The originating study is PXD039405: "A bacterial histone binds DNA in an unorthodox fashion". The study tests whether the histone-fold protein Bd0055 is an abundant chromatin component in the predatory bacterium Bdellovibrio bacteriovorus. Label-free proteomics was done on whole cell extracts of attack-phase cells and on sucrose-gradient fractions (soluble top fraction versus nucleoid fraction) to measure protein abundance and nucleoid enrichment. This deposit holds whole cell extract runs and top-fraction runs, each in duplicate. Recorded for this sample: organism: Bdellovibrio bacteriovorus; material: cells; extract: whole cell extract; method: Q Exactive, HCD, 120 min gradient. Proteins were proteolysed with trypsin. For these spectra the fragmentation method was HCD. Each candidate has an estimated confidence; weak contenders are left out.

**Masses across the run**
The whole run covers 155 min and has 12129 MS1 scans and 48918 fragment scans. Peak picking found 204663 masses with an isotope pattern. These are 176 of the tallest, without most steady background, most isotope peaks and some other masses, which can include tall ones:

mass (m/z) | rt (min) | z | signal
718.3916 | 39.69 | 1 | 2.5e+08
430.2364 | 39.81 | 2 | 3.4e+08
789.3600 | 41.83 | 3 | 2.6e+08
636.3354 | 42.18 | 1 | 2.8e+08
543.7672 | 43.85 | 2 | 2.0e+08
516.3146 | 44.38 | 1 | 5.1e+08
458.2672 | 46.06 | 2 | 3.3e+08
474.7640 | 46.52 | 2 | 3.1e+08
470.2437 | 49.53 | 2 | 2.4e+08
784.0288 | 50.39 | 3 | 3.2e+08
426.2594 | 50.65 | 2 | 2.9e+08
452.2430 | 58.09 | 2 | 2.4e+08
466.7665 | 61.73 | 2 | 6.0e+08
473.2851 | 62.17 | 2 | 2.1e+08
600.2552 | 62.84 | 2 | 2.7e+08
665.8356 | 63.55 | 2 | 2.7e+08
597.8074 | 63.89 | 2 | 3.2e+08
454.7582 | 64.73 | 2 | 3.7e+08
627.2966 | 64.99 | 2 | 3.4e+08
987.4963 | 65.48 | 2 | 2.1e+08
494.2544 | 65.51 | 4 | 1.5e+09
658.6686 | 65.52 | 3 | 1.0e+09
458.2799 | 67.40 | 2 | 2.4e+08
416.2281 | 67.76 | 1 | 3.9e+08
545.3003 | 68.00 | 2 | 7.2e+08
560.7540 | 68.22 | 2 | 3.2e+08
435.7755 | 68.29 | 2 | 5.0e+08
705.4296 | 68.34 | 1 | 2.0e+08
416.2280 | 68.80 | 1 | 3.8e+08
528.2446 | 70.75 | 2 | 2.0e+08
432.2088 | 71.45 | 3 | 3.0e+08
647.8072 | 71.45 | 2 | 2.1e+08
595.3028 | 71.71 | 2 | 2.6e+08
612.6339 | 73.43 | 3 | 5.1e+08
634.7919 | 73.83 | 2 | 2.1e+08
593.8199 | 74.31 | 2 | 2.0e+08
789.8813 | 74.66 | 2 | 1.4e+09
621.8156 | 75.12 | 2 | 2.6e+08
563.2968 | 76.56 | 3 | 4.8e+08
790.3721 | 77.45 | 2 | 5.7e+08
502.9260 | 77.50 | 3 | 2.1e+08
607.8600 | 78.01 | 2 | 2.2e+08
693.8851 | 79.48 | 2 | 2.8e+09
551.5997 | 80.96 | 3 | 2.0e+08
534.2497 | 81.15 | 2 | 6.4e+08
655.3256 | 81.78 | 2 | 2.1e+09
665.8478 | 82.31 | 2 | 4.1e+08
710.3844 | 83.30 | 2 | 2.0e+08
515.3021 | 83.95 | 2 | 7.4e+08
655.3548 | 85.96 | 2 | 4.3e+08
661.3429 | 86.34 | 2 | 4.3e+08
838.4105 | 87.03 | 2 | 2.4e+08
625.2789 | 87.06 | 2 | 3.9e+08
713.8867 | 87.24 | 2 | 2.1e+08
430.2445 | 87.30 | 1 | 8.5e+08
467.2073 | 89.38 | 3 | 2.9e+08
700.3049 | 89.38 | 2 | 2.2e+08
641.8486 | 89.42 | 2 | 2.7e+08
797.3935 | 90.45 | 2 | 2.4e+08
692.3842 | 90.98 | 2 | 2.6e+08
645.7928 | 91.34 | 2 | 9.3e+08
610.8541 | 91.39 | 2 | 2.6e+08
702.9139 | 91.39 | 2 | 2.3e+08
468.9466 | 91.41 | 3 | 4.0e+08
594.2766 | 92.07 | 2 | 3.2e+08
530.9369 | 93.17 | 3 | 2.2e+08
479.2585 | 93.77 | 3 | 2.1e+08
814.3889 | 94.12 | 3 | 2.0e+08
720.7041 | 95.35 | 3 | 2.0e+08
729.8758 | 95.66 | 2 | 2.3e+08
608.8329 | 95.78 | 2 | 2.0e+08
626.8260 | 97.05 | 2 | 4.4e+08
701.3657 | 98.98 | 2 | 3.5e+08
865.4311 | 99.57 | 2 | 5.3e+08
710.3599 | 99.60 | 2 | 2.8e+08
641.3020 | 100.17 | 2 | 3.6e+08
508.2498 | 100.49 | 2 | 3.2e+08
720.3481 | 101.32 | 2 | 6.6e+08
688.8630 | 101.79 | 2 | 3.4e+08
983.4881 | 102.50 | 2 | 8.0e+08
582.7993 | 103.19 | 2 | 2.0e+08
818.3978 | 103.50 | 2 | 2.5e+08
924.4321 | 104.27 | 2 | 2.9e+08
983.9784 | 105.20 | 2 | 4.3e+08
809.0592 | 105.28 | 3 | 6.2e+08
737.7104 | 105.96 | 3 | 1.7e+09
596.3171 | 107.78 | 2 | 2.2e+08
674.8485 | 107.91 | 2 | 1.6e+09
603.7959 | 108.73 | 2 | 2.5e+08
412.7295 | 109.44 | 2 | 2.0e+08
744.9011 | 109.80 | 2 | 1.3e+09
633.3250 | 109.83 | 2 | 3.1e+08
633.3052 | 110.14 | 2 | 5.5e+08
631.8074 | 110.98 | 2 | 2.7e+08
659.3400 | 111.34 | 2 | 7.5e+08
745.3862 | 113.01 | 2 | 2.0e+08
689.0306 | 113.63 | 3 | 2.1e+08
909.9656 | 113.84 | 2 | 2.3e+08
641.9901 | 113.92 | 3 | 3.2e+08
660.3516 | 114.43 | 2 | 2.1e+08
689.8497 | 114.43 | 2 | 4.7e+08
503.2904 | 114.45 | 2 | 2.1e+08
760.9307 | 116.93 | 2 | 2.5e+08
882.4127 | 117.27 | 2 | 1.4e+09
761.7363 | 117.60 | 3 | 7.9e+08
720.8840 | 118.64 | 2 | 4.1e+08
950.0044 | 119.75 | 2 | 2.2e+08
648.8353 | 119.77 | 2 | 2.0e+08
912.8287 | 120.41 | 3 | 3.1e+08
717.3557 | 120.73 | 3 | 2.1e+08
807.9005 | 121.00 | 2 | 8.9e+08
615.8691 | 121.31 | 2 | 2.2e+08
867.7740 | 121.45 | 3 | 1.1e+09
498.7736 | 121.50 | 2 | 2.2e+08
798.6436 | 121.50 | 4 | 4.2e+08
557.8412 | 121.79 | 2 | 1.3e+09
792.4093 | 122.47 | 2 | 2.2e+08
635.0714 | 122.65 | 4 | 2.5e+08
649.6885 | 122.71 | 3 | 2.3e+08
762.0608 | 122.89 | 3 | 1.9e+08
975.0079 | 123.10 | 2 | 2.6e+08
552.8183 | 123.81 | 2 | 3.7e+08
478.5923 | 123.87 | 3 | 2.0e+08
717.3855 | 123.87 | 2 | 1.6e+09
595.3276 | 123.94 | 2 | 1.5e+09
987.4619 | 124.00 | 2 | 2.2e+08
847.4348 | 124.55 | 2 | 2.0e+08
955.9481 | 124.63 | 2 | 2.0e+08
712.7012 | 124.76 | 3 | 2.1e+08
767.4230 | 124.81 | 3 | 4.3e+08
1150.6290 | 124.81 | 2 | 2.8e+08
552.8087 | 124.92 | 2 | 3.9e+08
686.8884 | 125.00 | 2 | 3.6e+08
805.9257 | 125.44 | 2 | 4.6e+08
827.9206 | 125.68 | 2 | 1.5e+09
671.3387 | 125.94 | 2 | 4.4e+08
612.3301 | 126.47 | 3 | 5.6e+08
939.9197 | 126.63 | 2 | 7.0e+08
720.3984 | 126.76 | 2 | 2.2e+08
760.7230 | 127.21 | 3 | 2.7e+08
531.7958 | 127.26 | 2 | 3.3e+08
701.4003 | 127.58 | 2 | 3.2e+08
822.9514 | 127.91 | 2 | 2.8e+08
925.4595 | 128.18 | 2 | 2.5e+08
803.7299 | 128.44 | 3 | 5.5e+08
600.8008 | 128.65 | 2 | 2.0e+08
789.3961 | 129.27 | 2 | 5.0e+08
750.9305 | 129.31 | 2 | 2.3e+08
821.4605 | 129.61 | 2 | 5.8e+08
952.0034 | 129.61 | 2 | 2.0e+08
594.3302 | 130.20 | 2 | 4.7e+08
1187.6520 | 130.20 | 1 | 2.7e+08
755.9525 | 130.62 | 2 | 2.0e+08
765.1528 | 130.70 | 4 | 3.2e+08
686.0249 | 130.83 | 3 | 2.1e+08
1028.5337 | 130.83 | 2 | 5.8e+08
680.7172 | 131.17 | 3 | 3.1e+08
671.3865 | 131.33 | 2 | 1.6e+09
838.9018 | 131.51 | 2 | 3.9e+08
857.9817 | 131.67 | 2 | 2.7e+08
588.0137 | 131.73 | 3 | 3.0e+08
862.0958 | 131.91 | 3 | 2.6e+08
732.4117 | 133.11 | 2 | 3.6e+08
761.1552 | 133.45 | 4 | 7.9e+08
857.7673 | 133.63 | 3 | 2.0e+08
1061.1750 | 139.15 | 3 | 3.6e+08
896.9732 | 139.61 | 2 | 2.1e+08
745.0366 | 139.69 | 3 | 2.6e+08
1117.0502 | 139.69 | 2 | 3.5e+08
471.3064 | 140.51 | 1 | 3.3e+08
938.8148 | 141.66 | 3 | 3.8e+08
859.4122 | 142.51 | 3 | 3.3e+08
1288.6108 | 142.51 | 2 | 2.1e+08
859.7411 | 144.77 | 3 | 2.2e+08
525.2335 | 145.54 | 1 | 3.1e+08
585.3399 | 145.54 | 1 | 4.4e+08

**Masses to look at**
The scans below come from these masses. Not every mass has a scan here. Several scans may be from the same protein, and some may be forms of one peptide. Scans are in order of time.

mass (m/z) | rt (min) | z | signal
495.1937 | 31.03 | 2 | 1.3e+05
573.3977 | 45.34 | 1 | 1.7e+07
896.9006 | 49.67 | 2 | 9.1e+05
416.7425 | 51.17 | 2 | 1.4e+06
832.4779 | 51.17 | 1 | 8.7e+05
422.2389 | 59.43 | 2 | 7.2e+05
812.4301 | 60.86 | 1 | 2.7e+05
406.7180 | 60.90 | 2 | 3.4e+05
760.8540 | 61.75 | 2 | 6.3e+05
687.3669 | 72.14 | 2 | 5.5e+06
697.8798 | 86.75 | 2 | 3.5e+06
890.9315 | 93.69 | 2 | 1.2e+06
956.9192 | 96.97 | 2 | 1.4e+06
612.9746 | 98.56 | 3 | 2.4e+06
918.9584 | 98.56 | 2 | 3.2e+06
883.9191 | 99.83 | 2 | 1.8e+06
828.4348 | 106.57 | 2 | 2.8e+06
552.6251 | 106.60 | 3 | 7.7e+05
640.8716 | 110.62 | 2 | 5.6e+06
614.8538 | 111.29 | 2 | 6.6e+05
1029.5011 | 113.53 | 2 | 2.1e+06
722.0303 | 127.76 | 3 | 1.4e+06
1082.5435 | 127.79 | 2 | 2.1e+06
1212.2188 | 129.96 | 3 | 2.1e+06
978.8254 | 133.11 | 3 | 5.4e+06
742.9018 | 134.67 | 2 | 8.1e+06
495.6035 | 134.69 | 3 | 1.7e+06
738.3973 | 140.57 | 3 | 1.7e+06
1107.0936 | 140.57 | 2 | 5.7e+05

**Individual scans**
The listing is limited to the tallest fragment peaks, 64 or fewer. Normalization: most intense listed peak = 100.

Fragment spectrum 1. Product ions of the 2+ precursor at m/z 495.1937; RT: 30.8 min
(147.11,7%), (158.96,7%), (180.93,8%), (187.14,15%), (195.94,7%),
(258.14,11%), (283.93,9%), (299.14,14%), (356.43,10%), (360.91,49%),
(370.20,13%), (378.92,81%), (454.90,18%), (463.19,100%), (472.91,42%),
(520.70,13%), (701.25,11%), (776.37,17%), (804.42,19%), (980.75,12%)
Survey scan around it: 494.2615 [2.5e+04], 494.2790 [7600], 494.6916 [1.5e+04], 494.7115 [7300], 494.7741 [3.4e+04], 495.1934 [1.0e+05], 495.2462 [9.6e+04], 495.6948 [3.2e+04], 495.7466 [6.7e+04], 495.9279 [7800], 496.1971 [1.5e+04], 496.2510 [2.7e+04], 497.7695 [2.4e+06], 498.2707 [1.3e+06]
Matched peaks: no assignments
Match: no confident match

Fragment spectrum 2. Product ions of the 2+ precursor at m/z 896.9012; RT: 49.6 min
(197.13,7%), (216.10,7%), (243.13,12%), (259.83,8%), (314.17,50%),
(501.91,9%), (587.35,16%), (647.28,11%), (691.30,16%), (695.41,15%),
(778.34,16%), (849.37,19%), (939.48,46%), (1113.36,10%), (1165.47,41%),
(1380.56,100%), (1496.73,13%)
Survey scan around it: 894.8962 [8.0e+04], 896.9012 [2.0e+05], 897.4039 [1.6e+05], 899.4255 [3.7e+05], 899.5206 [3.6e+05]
Matched peaks: 691.30 is y6, 778.34 is y7 +S, 849.37 is y8 +A, 1165.47 is y11 +SND, 1380.56 is y13 +SQ, 243.13 is b2 +EL, 314.17 is b3 +A, 216.10 is int. SQ
Match: ELAVSQSNDASGNEESR (good, 90%)

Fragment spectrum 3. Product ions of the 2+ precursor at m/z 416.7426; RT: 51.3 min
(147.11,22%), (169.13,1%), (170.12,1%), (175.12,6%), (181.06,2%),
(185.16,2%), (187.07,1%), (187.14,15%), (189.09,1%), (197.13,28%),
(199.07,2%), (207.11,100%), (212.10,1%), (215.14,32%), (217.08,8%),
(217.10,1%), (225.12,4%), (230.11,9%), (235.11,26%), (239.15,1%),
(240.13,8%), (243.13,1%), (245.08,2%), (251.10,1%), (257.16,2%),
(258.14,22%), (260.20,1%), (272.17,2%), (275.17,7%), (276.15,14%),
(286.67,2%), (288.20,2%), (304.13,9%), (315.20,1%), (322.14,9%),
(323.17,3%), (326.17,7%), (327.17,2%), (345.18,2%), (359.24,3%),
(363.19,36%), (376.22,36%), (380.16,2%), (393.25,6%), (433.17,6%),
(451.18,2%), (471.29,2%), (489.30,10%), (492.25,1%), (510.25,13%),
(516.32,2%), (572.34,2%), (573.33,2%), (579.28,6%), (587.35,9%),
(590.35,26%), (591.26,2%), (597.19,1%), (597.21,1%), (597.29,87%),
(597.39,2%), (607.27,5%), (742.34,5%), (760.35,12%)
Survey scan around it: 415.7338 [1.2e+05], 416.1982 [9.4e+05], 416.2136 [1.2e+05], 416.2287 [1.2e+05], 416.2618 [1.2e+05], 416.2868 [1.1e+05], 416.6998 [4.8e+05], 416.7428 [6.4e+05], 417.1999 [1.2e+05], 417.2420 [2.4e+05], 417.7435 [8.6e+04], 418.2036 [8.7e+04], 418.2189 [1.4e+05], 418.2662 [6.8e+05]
Matched peaks: 147.11 is y1 +K, 275.17 is y2 +Q, 376.22 is y3 +T, 489.30 is y4 +L, 590.35 is y5 +T, 243.13 is b2 +EI, 257.16 is y2-18, 258.14 is y2-17, 471.29 is y4-18, 572.34 is y5-18, 286.67 is y5-18(2+), 225.12 is b2-18, 326.17 is b3-18, 215.14 is a2
Match: EITLTQK (firm, 99%)
Another precursor seems to contribute: AYSFSEK (2+, m/z 416.20): 235.11 is b2, 276.15 is y2, 322.14 is b3, 363.19 is y3, 510.25 is y4, 597.29 is y5, 760.35 is y6

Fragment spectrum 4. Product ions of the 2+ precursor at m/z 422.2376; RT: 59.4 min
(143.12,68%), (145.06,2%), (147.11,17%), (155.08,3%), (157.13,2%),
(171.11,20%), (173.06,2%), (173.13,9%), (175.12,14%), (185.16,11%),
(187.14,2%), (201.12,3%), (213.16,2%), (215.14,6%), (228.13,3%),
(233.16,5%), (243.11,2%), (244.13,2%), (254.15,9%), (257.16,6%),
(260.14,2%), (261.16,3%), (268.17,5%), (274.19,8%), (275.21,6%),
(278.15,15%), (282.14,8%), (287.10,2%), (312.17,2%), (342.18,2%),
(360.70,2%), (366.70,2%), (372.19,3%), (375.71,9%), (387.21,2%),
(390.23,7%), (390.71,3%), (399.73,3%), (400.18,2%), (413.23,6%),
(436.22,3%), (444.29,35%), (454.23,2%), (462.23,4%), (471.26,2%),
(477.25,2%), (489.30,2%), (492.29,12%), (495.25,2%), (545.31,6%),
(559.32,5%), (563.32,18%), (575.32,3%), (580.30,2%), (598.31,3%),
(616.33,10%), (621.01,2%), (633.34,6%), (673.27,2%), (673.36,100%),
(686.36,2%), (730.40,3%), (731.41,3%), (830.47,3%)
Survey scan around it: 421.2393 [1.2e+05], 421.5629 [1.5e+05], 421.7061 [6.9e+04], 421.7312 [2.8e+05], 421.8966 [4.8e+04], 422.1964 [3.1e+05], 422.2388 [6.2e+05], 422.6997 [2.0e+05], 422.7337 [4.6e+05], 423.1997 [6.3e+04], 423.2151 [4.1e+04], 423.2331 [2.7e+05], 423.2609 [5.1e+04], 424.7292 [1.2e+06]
Matched peaks: 175.12 is y1 +R, 274.19 is y2 +V, 444.29 is y4 +GI, 559.32 is y5 +D, 616.33 is y6 +G, 673.36 is y7 +G, 171.11 is b2 +GL, 228.13 is b3 +G, 400.18 is b5 +GD, 257.16 is y2-17, 143.12 is a2, 372.19 is a5, 413.23 is precursor-18(2+), 145.06 is int. GD-28, 173.06 is int. GD, 185.16 is int. IV-28, 213.16 is int. IV, 287.10 is int. GGDG
Match: GLGGDGIVR (firm, 99%)

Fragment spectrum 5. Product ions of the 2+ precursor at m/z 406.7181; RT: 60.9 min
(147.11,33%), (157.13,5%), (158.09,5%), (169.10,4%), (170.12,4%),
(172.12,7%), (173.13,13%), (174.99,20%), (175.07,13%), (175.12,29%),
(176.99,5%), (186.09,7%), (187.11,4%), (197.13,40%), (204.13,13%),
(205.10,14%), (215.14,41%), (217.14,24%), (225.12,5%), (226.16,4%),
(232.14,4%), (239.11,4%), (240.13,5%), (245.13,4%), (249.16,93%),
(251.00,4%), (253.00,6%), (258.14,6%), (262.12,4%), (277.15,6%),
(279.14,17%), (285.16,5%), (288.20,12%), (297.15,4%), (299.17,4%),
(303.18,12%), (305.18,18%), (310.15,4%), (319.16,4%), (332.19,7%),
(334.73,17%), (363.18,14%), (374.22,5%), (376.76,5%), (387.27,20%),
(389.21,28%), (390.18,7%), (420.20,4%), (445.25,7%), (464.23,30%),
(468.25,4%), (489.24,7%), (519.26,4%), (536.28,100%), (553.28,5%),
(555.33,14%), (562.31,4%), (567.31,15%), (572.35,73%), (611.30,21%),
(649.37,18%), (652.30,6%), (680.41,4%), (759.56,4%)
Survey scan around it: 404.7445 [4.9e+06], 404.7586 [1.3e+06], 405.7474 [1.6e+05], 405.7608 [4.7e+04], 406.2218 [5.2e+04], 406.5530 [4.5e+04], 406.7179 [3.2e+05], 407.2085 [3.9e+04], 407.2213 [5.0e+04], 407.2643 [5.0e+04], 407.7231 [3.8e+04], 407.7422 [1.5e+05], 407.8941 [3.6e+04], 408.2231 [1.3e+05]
Matched peaks: 147.11 is y1 +K, 332.19 is y3 +GQ, 389.21 is y4 +G, 536.28 is y5 +F, 649.37 is y6 +I, 277.15 is b2 +YI, 258.14 is y2-17, 519.26 is y5-17, 249.16 is a2, 262.12 is int. FGG, 390.18 is int. FGGQ
Match: YIFGGQK (firm, 98%)

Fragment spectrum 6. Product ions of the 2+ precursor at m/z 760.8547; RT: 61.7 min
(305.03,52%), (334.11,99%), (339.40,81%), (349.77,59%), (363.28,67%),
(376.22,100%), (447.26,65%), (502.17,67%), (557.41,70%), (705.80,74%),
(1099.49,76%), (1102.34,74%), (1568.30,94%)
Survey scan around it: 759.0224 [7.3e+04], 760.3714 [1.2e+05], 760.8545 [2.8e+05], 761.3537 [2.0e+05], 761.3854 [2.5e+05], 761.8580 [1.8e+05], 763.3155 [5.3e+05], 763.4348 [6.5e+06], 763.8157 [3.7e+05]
Matched peaks: 376.22 is y3 +TQK, 447.26 is y4 +A, 334.11 is b3 +SDM, 502.17 is b5-18
Match: SDMADLQNQAATQK (tentative, 60%)

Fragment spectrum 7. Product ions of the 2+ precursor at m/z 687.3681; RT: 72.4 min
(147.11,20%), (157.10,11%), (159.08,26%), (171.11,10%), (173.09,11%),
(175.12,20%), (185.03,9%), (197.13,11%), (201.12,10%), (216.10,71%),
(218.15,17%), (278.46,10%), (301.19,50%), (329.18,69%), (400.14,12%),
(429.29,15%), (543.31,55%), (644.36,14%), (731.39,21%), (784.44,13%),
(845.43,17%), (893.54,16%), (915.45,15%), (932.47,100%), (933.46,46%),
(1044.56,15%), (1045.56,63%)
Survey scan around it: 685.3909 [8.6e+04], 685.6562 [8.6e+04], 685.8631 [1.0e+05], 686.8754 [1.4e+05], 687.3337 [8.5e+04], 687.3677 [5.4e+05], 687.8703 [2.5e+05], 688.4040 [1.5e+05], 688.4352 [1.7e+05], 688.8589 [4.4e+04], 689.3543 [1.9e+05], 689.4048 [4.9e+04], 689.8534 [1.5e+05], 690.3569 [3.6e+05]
Matched peaks: 147.11 is y1 +K, 218.15 is y2 +A, 543.31 is y5 +PVE, 644.36 is y6 +T, 731.39 is y7 +S, 845.43 is y8 +N, 932.47 is y9 +S, 1045.56 is y10 +L, 159.08 is b2 +SA, 216.10 is b3 +G, 329.18 is b4 +L, 201.12 is y2-17, 915.45 is y9-17, 301.19 is a4, 171.11 is int. GL, 197.13 is int. PV
Match: SAGLLSNSTPVEAK (firm, 99%)

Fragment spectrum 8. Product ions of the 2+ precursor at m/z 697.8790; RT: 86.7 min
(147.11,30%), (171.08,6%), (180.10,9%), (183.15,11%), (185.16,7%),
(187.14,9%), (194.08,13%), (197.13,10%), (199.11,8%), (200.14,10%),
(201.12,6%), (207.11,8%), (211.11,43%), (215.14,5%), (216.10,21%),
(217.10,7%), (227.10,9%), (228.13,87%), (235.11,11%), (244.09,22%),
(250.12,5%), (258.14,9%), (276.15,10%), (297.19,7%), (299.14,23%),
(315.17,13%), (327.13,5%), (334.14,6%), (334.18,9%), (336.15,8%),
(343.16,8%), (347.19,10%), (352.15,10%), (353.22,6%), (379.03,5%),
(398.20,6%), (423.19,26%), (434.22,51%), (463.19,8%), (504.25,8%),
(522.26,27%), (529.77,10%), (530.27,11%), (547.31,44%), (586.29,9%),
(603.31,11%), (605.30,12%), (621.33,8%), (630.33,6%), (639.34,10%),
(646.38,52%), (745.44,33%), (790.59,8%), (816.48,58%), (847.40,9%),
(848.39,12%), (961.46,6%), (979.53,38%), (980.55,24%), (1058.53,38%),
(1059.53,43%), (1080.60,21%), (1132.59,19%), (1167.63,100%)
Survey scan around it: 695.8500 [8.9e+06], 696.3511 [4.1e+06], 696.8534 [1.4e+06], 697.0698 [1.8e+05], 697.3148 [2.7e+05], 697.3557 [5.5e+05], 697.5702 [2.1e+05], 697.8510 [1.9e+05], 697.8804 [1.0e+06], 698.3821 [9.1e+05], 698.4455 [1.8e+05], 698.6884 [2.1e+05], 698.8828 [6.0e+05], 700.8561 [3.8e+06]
Matched peaks: 147.11 is y1 +K, 276.15 is y2 +E, 347.19 is y3 +A, 434.22 is y4 +S, 547.31 is y5 +L, 646.38 is y6 +V, 745.44 is y7 +V, 816.48 is y8 +A, 979.53 is y9 +Y, 1080.60 is y10 +T, 1167.63 is y11 +S, 228.13 is b2 +VQ, 315.17 is b3 +S, 258.14 is y2-18, 530.27 is y5-17, 639.34 is y12-18(2+), 211.11 is b2-17, 398.20 is b4-18, 200.14 is a2, 201.12 is int. LS, 207.11 is int. YA-28, 216.10 is int. QS, 235.11 is int. YA, 334.14 is int. STY-18, 334.18 is int. YAV, 336.15 is int. TYA, 352.15 is int. STY, 423.19 is int. STYA
Match: VQSTYAVVLSAEK (firm, 99%)

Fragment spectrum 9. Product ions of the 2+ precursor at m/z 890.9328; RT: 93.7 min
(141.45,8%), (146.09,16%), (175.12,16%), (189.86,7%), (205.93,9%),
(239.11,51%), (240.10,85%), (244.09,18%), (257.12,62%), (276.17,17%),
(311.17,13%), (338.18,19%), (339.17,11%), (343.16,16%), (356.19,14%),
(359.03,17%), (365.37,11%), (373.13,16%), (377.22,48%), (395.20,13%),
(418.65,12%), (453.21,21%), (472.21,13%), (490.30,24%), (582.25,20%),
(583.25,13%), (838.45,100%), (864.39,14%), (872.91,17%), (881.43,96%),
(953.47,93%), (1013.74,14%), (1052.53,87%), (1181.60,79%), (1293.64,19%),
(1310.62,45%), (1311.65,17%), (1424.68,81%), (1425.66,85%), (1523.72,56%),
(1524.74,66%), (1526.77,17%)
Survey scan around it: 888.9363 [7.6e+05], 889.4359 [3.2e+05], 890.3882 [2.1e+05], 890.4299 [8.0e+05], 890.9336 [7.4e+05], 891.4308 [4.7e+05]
Matched peaks: 175.12 is y1 +R, 276.17 is y2 +T, 377.22 is y3 +T, 490.30 is y4 +L, 838.45 is y7 +SNF, 953.47 is y8 +D, 1052.53 is y9 +V, 1181.60 is y10 +E, 1310.62 is y11 +E, 1424.68 is y12 +N, 1523.72 is y13 +V, 257.12 is b2 +QQ, 356.19 is b3 +V, 239.11 is b2-18, 240.10 is b2-17, 338.18 is b3-18, 339.17 is b3-17, 453.21 is b4-17, 582.25 is b5-17, 881.43 is precursor-18(2+), 244.09 is int. NE, 343.16 is int. VNE, 373.13 is int. NEE, 472.21 is int. VNEE, 1524.74 is y13 isotope
Match: QQVNEEVDSNFLTTR picked at isotope +1 (firm, 99%)

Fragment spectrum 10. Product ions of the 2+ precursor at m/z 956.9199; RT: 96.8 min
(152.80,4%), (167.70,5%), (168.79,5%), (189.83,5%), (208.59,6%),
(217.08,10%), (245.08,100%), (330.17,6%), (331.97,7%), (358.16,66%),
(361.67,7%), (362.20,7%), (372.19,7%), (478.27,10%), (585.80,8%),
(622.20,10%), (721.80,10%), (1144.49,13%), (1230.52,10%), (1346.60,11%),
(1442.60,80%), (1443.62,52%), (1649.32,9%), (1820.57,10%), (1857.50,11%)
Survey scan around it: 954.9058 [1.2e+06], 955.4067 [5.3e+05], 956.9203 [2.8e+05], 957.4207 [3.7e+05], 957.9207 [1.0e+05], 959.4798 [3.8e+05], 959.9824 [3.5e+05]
Matched peaks: 1230.52 is y11, 1442.60 is y13 +PD, 721.80 is y13(2+), 245.08 is b2 +DE, 358.16 is b3 +L, 1144.49 is b11, 372.19 is y3-18, 217.08 is a2, 330.17 is a3
Match: DELIPDDTSSADYTENK (good, 90%)

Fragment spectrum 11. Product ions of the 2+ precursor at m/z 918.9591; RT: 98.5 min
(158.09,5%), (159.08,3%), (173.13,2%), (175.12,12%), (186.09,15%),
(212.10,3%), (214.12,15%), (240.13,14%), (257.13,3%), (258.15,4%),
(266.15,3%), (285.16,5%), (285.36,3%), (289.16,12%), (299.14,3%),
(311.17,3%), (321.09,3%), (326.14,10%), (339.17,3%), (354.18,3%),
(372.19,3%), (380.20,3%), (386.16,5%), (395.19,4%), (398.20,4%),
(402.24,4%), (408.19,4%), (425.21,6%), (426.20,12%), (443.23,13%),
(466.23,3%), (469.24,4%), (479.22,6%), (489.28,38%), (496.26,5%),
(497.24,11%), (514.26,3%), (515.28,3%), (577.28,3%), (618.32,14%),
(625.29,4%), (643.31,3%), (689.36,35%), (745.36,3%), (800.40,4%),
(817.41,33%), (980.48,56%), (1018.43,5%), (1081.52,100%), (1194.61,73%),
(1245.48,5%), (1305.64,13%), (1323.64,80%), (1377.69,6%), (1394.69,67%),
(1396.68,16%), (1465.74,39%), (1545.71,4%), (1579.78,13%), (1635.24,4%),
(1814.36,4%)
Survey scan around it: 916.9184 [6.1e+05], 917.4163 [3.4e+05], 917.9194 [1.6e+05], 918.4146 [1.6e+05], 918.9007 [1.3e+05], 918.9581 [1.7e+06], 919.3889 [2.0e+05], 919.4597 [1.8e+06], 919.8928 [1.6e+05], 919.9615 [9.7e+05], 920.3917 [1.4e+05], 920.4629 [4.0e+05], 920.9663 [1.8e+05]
Matched peaks: 175.12 is y1 +R, 289.16 is y2 +N, 402.24 is y3 +I, 489.28 is y4 +S, 618.32 is y5 +E, 689.36 is y6 +A, 817.41 is y7 +Q, 980.48 is y8 +Y, 1081.52 is y9 +T, 1194.61 is y10 +L, 1323.64 is y11 +E, 1394.69 is y12 +A, 1465.74 is y13 +A, 1579.78 is y14 +N, 159.08 is b2 +GT, 258.15 is b3 +V, 372.19 is b4 +N, 443.23 is b5 +A, 514.26 is b6 +A, 643.31 is b7 +E, 158.09 is y1-17, 800.40 is y7-17, 1305.64 is y11-18, 240.13 is b3-18, 354.18 is b4-18, 425.21 is b5-18, 426.20 is b5-17, 496.26 is b6-18, 497.24 is b6-17, 625.29 is b7-18, 186.09 is int. NA, 214.12 is int. VN, 257.13 is int. NAA, 285.16 is int. VNA, 386.16 is int. NAAE
Match: GTVNAAELTYQAESINR (firm, 99%)

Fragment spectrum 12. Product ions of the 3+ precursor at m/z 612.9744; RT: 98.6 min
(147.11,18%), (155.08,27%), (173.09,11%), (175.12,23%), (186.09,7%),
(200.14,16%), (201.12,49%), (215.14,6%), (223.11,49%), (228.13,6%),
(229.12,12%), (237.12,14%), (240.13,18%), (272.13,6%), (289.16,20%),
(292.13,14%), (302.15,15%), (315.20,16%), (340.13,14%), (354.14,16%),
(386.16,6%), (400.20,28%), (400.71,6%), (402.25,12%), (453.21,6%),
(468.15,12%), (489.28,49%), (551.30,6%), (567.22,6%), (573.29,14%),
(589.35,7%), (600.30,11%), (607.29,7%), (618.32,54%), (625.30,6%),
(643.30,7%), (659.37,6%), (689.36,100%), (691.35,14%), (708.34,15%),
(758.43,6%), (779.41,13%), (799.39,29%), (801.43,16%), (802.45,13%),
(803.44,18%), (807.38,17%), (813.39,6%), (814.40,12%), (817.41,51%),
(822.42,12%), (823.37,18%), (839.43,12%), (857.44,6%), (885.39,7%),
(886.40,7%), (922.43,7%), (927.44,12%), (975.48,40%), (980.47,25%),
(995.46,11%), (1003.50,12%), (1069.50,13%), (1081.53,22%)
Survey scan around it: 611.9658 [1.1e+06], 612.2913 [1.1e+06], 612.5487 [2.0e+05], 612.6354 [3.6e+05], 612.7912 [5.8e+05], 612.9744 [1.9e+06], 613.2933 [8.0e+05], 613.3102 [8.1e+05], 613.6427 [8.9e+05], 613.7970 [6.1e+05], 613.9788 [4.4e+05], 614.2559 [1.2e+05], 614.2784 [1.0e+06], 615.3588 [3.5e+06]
The same neutral mass as scan 11, at another charge and at about the same time. Recurring here: scan 11's y2, y3, y4, y5, y6, y7, y8 and y9.
Matched peaks: 175.12 is y1 +R, 289.16 is y2 +N, 402.25 is y3 +I, 489.28 is y4 +S, 618.32 is y5 +E, 689.36 is y6 +A, 817.41 is y7 +Q, 980.47 is y8 +Y, 1081.53 is y9 +T, 643.30 is b7, 857.44 is b9 +LT, 400.20 is y7-18(2+), 240.13 is b3-18, 625.30 is b7-18, 839.43 is b9-18, 386.16 is int. NAAE
Match: GTVNAAELTYQAESINR (firm, 99%)

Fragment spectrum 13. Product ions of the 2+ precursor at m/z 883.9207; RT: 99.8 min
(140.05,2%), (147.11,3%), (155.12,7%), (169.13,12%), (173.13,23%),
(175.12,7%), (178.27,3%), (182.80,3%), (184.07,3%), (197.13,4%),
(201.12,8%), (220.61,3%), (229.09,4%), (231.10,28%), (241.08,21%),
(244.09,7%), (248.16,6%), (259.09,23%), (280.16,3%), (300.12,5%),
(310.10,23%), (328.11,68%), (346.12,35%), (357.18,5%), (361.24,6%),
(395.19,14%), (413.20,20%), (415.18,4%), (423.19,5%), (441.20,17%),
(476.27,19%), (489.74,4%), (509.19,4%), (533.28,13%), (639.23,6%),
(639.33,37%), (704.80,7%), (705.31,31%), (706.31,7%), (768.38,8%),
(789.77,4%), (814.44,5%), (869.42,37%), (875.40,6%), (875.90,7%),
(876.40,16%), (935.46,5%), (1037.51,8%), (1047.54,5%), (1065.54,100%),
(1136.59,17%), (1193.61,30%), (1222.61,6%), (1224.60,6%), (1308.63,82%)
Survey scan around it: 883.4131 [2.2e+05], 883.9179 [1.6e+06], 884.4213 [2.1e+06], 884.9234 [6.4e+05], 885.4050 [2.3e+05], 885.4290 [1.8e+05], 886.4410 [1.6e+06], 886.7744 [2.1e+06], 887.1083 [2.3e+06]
Matched peaks: no assignments
Match: no reliable match

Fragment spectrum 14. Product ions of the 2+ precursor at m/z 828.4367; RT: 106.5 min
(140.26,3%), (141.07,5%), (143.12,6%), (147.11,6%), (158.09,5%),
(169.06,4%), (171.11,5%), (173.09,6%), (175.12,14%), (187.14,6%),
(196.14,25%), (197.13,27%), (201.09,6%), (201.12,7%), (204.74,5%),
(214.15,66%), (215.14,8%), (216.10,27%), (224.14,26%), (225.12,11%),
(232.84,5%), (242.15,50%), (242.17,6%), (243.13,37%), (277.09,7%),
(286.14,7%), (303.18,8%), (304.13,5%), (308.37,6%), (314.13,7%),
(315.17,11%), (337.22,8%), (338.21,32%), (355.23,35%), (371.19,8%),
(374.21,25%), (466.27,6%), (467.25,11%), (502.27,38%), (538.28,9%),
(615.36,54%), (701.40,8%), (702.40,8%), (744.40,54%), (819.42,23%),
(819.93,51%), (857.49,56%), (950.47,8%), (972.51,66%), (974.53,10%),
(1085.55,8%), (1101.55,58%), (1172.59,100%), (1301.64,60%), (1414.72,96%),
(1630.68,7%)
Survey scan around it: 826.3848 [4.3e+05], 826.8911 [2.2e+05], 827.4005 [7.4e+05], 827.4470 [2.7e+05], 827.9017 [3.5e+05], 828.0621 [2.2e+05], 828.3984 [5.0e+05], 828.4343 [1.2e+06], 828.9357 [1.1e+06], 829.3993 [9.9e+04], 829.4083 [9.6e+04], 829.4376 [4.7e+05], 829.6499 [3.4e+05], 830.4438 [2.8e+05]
Matched peaks: 175.12 is y1 +R, 303.18 is y2 +Q, 374.21 is y3 +A, 502.27 is y4 +Q, 615.36 is y5 +I, 744.40 is y6 +E, 857.49 is y7 +L, 972.51 is y8 +D, 1101.55 is y9 +E, 1172.59 is y10 +A, 1301.64 is y11 +E, 1414.72 is y12 +L, 242.15 is b2 +QL, 355.23 is b3 +L, 158.09 is y1-17, 224.14 is b2-18, 225.12 is b2-17, 337.22 is b3-18, 338.21 is b3-17, 466.27 is b4-18, 467.25 is b4-17, 538.28 is b5-17, 214.15 is a2, 819.42 is precursor-18(2+), 173.09 is int. EA-28, 201.09 is int. EA, 215.14 is int. LE-28, 243.13 is int. LE, 371.19 is int. EIQ
Match: QLLEAEDLEIQAQR (firm, 99%)

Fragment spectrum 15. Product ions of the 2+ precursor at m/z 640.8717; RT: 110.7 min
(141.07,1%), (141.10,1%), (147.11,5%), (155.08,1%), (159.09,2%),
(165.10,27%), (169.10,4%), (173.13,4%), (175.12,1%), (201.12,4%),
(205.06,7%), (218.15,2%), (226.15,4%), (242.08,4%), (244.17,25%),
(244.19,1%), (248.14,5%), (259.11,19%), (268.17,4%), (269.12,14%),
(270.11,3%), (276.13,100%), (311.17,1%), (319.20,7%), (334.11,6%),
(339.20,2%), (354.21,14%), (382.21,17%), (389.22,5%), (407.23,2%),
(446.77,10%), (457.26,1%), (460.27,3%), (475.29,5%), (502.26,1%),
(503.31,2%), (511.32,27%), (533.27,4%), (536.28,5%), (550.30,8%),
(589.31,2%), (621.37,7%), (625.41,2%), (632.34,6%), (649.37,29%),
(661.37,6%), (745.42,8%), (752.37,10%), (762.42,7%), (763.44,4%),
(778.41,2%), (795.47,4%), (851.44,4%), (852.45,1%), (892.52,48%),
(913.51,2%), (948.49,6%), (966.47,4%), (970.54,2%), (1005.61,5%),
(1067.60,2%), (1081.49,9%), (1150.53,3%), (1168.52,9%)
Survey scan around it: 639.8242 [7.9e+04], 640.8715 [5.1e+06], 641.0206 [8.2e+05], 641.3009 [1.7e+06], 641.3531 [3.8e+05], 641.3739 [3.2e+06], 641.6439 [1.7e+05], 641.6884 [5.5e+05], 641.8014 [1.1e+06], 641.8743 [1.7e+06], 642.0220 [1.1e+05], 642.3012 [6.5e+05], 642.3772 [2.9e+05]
Matched peaks: 147.11 is y1 +K, 244.17 is y2 +P, 511.32 is y5 +PAV, 795.47 is y8 +GNI, 892.52 is y9 +P, 446.77 is y9(2+), 1005.61 is y10 +I, 503.31 is y10(2+), 276.13 is b2 +FQ, 389.22 is b3 +I, 226.15 is y2-18, 259.11 is b2-17, 248.14 is a2, 141.10 is int. PA-28, 155.08 is int. PG, 169.10 is int. PA, 268.17 is int. IPG, 269.12 is int. PGN, 339.20 is int. QIP, 382.21 is int. IPGN, 550.30 is int. PGNIPA
Match: FQIPGNIPAVPK (firm, 99%)
Another precursor seems to contribute: M[Oxidation]GEWTWGVTAK (2+, m/z 641.30): 205.06 is b2, 218.15 is y2, 319.20 is y3, 334.11 is b3, 475.29 is y5, 661.37 is y6, 948.49 is y8

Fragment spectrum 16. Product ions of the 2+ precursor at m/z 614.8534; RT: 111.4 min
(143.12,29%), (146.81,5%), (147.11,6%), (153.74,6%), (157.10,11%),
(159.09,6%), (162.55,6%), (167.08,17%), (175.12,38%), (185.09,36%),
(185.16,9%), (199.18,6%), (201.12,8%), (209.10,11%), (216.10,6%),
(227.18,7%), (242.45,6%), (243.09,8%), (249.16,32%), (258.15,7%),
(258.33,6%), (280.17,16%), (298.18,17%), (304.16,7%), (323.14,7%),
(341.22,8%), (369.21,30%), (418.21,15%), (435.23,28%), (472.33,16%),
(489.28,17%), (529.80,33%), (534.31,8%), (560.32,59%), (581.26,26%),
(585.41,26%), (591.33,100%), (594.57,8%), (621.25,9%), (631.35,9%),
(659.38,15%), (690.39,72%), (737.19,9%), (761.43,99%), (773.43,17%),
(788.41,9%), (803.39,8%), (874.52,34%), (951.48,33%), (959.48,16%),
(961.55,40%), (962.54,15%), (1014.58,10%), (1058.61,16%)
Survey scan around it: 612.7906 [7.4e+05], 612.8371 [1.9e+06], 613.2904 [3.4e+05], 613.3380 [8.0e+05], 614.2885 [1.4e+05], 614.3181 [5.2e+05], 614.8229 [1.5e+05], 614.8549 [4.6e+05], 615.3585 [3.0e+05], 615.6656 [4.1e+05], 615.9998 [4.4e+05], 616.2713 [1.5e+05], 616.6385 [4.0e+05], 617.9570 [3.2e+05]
Matched peaks: 175.12 is y1 +R, 435.23 is y3 +PY, 534.31 is y4 +V, 591.33 is y5 +G, 690.39 is y6 +V, 761.43 is y7 +A, 874.52 is y8 +L, 961.55 is y9 +S, 1058.61 is y10 +P, 529.80 is y10(2+), 418.21 is y3-17, 143.12 is a2, 157.10 is int. VG, 167.08 is int. PS-18, 185.09 is int. PS, 201.12 is int. SL, 280.17 is int. LPS-18, 298.18 is int. LPS, 341.22 is int. LAVG, 369.21 is int. PSLA
Match: GLPSLAVGVPYR (firm, 99%)

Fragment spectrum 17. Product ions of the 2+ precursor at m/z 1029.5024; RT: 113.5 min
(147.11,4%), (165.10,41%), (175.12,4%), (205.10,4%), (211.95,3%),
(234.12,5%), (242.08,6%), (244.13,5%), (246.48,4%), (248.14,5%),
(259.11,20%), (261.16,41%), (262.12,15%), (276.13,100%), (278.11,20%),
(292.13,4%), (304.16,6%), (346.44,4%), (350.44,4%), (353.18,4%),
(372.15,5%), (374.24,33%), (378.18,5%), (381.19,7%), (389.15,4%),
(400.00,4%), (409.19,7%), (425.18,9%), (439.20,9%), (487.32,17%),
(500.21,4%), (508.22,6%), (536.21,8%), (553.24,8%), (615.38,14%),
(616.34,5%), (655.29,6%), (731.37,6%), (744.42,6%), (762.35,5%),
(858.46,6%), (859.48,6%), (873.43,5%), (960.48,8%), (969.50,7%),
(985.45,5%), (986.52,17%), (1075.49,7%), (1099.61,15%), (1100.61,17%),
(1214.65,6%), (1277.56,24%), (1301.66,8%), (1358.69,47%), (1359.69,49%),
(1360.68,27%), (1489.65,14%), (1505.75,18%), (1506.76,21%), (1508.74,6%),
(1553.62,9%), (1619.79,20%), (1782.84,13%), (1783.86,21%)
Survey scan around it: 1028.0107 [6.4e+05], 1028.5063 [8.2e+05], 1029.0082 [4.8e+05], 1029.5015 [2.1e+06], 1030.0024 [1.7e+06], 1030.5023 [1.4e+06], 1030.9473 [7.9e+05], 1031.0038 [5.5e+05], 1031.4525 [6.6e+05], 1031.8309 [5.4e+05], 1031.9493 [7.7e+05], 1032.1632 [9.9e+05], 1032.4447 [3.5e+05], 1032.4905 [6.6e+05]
Matched peaks: 147.11 is y1 +K, 261.16 is y2 +N, 374.24 is y3 +I, 487.32 is y4 +I, 615.38 is y5 +Q, 744.42 is y6 +E, 858.46 is y7 +N, 986.52 is y8 +Q, 1099.61 is y9 +I, 1214.65 is y10 +D, 1301.66 is y11 +S, 1358.69 is y12 +G, 1505.75 is y13 +F, 1619.79 is y14 +N, 1782.84 is y15 +Y, 276.13 is b2 +FQ, 439.20 is b3 +Y, 553.24 is b4 +N, 244.13 is y2-17, 969.50 is y8-17, 259.11 is b2-17, 536.21 is b4-17, 248.14 is a2, 205.10 is int. FG, 234.12 is int. NF-28, 262.12 is int. NF, 278.11 is int. YN, 292.13 is int. QY, 372.15 is int. QNE, 425.18 is int. YNF, 1100.61 is y9 isotope, 1359.69 is y12 isotope, 1506.76 is y13 isotope
Match: FQYNFGSDIQNEQIINK (firm, 99%)

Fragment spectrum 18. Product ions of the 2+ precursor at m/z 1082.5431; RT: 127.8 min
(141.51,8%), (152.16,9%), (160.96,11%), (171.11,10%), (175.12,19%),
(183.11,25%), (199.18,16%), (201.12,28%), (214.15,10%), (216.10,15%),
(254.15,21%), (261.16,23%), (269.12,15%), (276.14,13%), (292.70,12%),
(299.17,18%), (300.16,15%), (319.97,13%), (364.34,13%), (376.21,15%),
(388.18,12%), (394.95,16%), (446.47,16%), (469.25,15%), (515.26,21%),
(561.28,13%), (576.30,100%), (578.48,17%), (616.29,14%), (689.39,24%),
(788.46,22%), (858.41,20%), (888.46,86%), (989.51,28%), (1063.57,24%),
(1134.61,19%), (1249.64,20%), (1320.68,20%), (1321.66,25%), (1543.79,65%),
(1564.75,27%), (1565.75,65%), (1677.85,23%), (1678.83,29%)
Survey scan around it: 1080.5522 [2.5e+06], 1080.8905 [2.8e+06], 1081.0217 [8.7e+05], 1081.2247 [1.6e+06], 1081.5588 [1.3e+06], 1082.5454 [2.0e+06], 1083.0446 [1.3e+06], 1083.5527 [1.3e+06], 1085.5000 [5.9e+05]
Matched peaks: 261.16 is y2 +NK, 576.30 is y5 +SDI, 689.39 is y6 +I, 788.46 is y7 +V, 1063.57 is y9 +FQ, 1134.61 is y10 +A, 1249.64 is y11 +D, 1320.68 is y12 +A, 1564.75 is y14 +ED, 1677.85 is y15 +L, 201.12 is b2 +VT, 183.11 is b2-18, 254.15 is b3-18, 388.18 is int. TASQ
Match: VTASQLEDADAFQVISDINK (firm, 99%)

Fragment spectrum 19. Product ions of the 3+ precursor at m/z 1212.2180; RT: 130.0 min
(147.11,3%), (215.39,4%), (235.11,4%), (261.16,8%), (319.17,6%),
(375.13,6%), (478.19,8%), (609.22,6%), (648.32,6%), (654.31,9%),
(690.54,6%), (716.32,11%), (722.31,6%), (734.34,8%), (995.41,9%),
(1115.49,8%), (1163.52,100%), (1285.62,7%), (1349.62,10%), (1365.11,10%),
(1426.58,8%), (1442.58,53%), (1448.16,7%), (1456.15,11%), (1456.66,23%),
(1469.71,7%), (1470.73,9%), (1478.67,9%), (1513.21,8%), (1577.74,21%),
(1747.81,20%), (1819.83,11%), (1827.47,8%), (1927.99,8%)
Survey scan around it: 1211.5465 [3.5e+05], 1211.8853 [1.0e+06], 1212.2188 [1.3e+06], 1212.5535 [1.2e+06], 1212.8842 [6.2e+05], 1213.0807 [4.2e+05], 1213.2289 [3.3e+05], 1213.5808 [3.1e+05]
Matched peaks: 147.11 is y1 +K, 261.16 is y2 +N, 654.31 is y5 +YTE, 1115.49 is y10, 1442.58 is y13 +PDD, 1456.15 is y26(2+), 375.13 is b4, 609.22 is b6 +YA, 722.31 is b7 +I
Match: AMGDYAIALNEWAASRDELIPDDTSSADYTENK picked at isotope +2 (tentative, 60%) or AMGDYAIALN[Deamidated]EWAASRDELIPDDTSSADYTENK picked at isotope +1 (speculative, 30%)

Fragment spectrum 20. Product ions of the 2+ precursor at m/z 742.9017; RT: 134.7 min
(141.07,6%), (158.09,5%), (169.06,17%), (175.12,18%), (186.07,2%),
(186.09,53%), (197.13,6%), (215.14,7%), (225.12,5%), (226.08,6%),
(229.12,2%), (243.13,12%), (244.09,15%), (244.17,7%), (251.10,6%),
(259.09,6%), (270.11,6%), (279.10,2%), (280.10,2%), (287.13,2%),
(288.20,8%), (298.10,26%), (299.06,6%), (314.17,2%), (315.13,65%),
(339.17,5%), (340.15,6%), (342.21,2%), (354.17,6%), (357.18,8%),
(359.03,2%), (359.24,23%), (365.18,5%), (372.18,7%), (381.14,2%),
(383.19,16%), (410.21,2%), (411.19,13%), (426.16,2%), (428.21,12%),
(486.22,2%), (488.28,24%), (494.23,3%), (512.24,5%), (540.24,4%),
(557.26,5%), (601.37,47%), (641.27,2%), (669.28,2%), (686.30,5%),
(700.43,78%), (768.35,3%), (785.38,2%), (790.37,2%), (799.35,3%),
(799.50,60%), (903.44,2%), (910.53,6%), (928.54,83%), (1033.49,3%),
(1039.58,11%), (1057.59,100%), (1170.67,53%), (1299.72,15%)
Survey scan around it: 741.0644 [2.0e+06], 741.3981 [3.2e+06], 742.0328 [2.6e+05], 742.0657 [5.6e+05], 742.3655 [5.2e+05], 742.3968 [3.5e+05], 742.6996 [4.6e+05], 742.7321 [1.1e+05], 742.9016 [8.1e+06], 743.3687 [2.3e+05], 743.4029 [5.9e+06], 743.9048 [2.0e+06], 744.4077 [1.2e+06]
Matched peaks: 175.12 is y1 +R, 288.20 is y2 +I, 359.24 is y3 +A, 488.28 is y4 +E, 601.37 is y5 +L, 700.43 is y6 +V, 799.50 is y7 +V, 928.54 is y8 +E, 1057.59 is y9 +E, 1170.67 is y10 +L, 1299.72 is y11 +E, 186.09 is b2 +AN, 315.13 is b3 +E, 428.21 is b4 +L, 557.26 is b5 +E, 686.30 is b6 +E, 910.53 is y8-18, 1039.58 is y9-18, 169.06 is b2-17, 298.10 is b3-17, 411.19 is b4-17, 669.28 is b6-17, 158.09 is a2, 287.13 is a3, 215.14 is int. EL-28, 225.12 is int. EL-18, 226.08 is int. NE-18, 229.12 is int. EV, 243.13 is int. EL, 244.09 is int. NE, 259.09 is int. EE, 314.17 is int. LEA, 339.17 is int. NEL-18, 354.17 is int. ELE-18, 357.18 is int. NEL, 372.18 is int. ELE, 486.22 is int. NELE
Match: ANELEEVVLEAIR (firm, 99%)

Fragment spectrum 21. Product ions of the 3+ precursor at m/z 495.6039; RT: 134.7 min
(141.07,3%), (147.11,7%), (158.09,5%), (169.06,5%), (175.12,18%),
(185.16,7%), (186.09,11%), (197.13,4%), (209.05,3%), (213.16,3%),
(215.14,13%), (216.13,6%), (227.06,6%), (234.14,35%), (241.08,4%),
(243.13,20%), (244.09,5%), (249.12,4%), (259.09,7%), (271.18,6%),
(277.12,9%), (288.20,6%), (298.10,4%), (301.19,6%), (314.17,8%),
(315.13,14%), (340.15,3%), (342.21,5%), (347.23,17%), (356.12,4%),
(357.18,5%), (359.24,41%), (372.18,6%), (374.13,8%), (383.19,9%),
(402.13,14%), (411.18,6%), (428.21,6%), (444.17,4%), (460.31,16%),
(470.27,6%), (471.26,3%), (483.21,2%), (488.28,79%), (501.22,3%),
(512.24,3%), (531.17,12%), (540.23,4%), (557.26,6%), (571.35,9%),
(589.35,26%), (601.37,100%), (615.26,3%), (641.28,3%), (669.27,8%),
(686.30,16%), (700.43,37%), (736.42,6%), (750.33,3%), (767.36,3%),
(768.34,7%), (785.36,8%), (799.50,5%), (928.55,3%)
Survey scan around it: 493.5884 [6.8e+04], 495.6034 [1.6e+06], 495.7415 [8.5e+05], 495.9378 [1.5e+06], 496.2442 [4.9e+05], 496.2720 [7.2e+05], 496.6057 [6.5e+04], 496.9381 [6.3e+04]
The same neutral mass as scan 20, in a different charge state and at about the same time. The peaks in common include that scan's y1, y2, y3, y4, y5, y6, y7 and y8.
Matched peaks: 175.12 is y1 +R, 288.20 is y2 +I, 359.24 is y3 +A, 488.28 is y4 +E, 601.37 is y5 +L, 301.19 is y5(2+), 700.43 is y6 +V, 799.50 is y7 +V, 928.55 is y8 +E, 186.09 is b2 +AN, 315.13 is b3 +E, 428.21 is b4 +L, 557.26 is b5 +E, 686.30 is b6 +E, 785.36 is b7 +V, 271.18 is y2-17, 342.21 is y3-17, 470.27 is y4-18, 471.26 is y4-17, 169.06 is b2-17, 298.10 is b3-17, 411.18 is b4-17, 540.23 is b5-17, 669.27 is b6-17, 767.36 is b7-18, 768.34 is b7-17, 158.09 is a2, 185.16 is int. VL-28, 213.16 is int. VL, 215.14 is int. EL-28, 241.08 is int. EE-18, 243.13 is int. EL, 244.09 is int. NE, 259.09 is int. EE, 314.17 is int. LEA, 357.18 is int. NEL, 372.18 is int. ELE, 501.22 is int. ELEE
Match: ANELEEVVLEAIR (firm, 99%)

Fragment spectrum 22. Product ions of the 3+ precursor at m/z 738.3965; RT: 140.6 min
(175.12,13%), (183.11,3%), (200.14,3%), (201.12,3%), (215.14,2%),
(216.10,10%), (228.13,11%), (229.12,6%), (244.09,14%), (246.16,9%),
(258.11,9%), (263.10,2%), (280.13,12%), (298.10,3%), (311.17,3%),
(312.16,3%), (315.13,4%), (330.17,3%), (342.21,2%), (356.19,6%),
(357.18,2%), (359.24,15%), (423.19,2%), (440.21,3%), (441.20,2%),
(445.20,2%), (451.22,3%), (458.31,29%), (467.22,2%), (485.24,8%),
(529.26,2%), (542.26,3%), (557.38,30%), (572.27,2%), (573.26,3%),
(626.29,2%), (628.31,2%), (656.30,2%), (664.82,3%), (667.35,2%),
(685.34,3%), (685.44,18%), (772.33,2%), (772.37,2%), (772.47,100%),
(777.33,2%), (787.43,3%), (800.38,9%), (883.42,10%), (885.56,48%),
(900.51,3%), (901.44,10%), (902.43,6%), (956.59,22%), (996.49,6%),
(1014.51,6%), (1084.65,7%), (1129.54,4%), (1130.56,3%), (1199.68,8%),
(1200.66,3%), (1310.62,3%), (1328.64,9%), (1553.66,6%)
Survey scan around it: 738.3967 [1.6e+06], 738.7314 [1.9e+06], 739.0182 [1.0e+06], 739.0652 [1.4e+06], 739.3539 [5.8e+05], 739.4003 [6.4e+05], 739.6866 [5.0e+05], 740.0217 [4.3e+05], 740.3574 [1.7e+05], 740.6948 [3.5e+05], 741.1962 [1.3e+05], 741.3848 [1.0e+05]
Matched peaks: 175.12 is y1 +R, 246.16 is y2 +A, 359.24 is y3 +L, 458.31 is y4 +V, 557.38 is y5 +V, 685.44 is y6 +Q, 772.47 is y7 +S, 885.56 is y8 +I, 956.59 is y9 +A, 1084.65 is y10 +Q, 1199.68 is y11 +D, 228.13 is b3 +AGV, 356.19 is b4 +Q, 485.24 is b5 +E, 572.27 is b6 +S, 800.38 is b8 +LD, 901.44 is b9 +T, 1014.51 is b10 +L, 1129.54 is b11 +D, 1328.64 is b13 +QA, 342.21 is y3-17, 667.35 is b7-18, 883.42 is b9-18, 1310.62 is b13-18, 200.14 is a3, 183.11 is int. SL-18, 201.12 is int. SL, 215.14 is int. TL, 216.10 is int. SQ, 229.12 is int. LD, 244.09 is int. DQ, 258.11 is int. QE, 312.16 is int. ESL-18, 315.13 is int. DQA, 330.17 is int. ESL, 357.18 is int. VQE, 445.20 is int. ESLD
Match: AGVQESLDTLDQAISQVVLAR (firm, 99%)

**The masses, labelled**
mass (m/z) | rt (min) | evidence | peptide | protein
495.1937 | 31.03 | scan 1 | unassigned | -
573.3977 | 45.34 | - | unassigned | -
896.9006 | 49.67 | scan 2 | ELAVSQSNDASGNEESR | flgL
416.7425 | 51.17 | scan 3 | EITLTQK | tolC
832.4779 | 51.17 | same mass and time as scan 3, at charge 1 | EITLTQK | tolC
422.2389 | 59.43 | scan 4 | GLGGDGIVR | flgL
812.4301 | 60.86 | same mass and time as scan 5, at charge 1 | YIFGGQK | flgL
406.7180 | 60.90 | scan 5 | YIFGGQK | flgL
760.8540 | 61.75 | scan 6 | SDMADLQNQAATQK (uncertain) | flgL, if the peptide is right
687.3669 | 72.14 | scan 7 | SAGLLSNSTPVEAK | tolC
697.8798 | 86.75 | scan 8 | VQSTYAVVLSAEK | tolC
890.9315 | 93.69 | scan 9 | QQVNEEVDSNFLTTR picked at isotope +1 | flgL
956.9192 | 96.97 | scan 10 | DELIPDDTSSADYTENK | tolC
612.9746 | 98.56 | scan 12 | GTVNAAELTYQAESINR | tolC
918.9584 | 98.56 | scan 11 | GTVNAAELTYQAESINR | tolC
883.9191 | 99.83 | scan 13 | unassigned | -
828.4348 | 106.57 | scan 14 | QLLEAEDLEIQAQR | tolC
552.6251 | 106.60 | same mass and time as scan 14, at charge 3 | QLLEAEDLEIQAQR | tolC
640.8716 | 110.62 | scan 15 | FQIPGNIPAVPK | tolC
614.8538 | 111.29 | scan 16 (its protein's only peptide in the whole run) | GLPSLAVGVPYR | Fibronectin type-III domain-containing protein (Q6MIW7) (rests on one peptide)
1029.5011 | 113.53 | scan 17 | FQYNFGSDIQNEQIINK | tolC
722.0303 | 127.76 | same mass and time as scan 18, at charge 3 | VTASQLEDADAFQVISDINK | flgL
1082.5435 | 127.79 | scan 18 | VTASQLEDADAFQVISDINK | flgL
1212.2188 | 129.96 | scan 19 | AMGDYAIALNEWAASRDELIPDDTSSADYTENK picked at isotope +2 (uncertain) | tolC
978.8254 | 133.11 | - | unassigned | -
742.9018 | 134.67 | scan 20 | ANELEEVVLEAIR | tolC
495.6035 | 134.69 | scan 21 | ANELEEVVLEAIR | tolC
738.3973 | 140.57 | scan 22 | AGVQESLDTLDQAISQVVLAR | flgL
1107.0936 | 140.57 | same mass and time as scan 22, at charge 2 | AGVQESLDTLDQAISQVVLAR | flgL

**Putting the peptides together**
- Scans 2, 4, 5, 9, 18 and 22: 6 peptides of FgL, flagellar protein (flgL, Q6MQD2). These scans cover residues 92-108, 134-140, 183-191, 214-228, 271-291 and 317-336 of its 361 residues. Scan 6 may belong here too.
- Scans 3, 7, 8, 10, 11, 12, 14, 15, 17, 19, 20 and 21: 10 peptides of Outer membrane efflux protein (tolC, Q6MP65). These scans cover residues 27-33, 82-95, 164-193, 278-289, 362-378, 392-405, 407-419 and 462-494 of its 494 residues.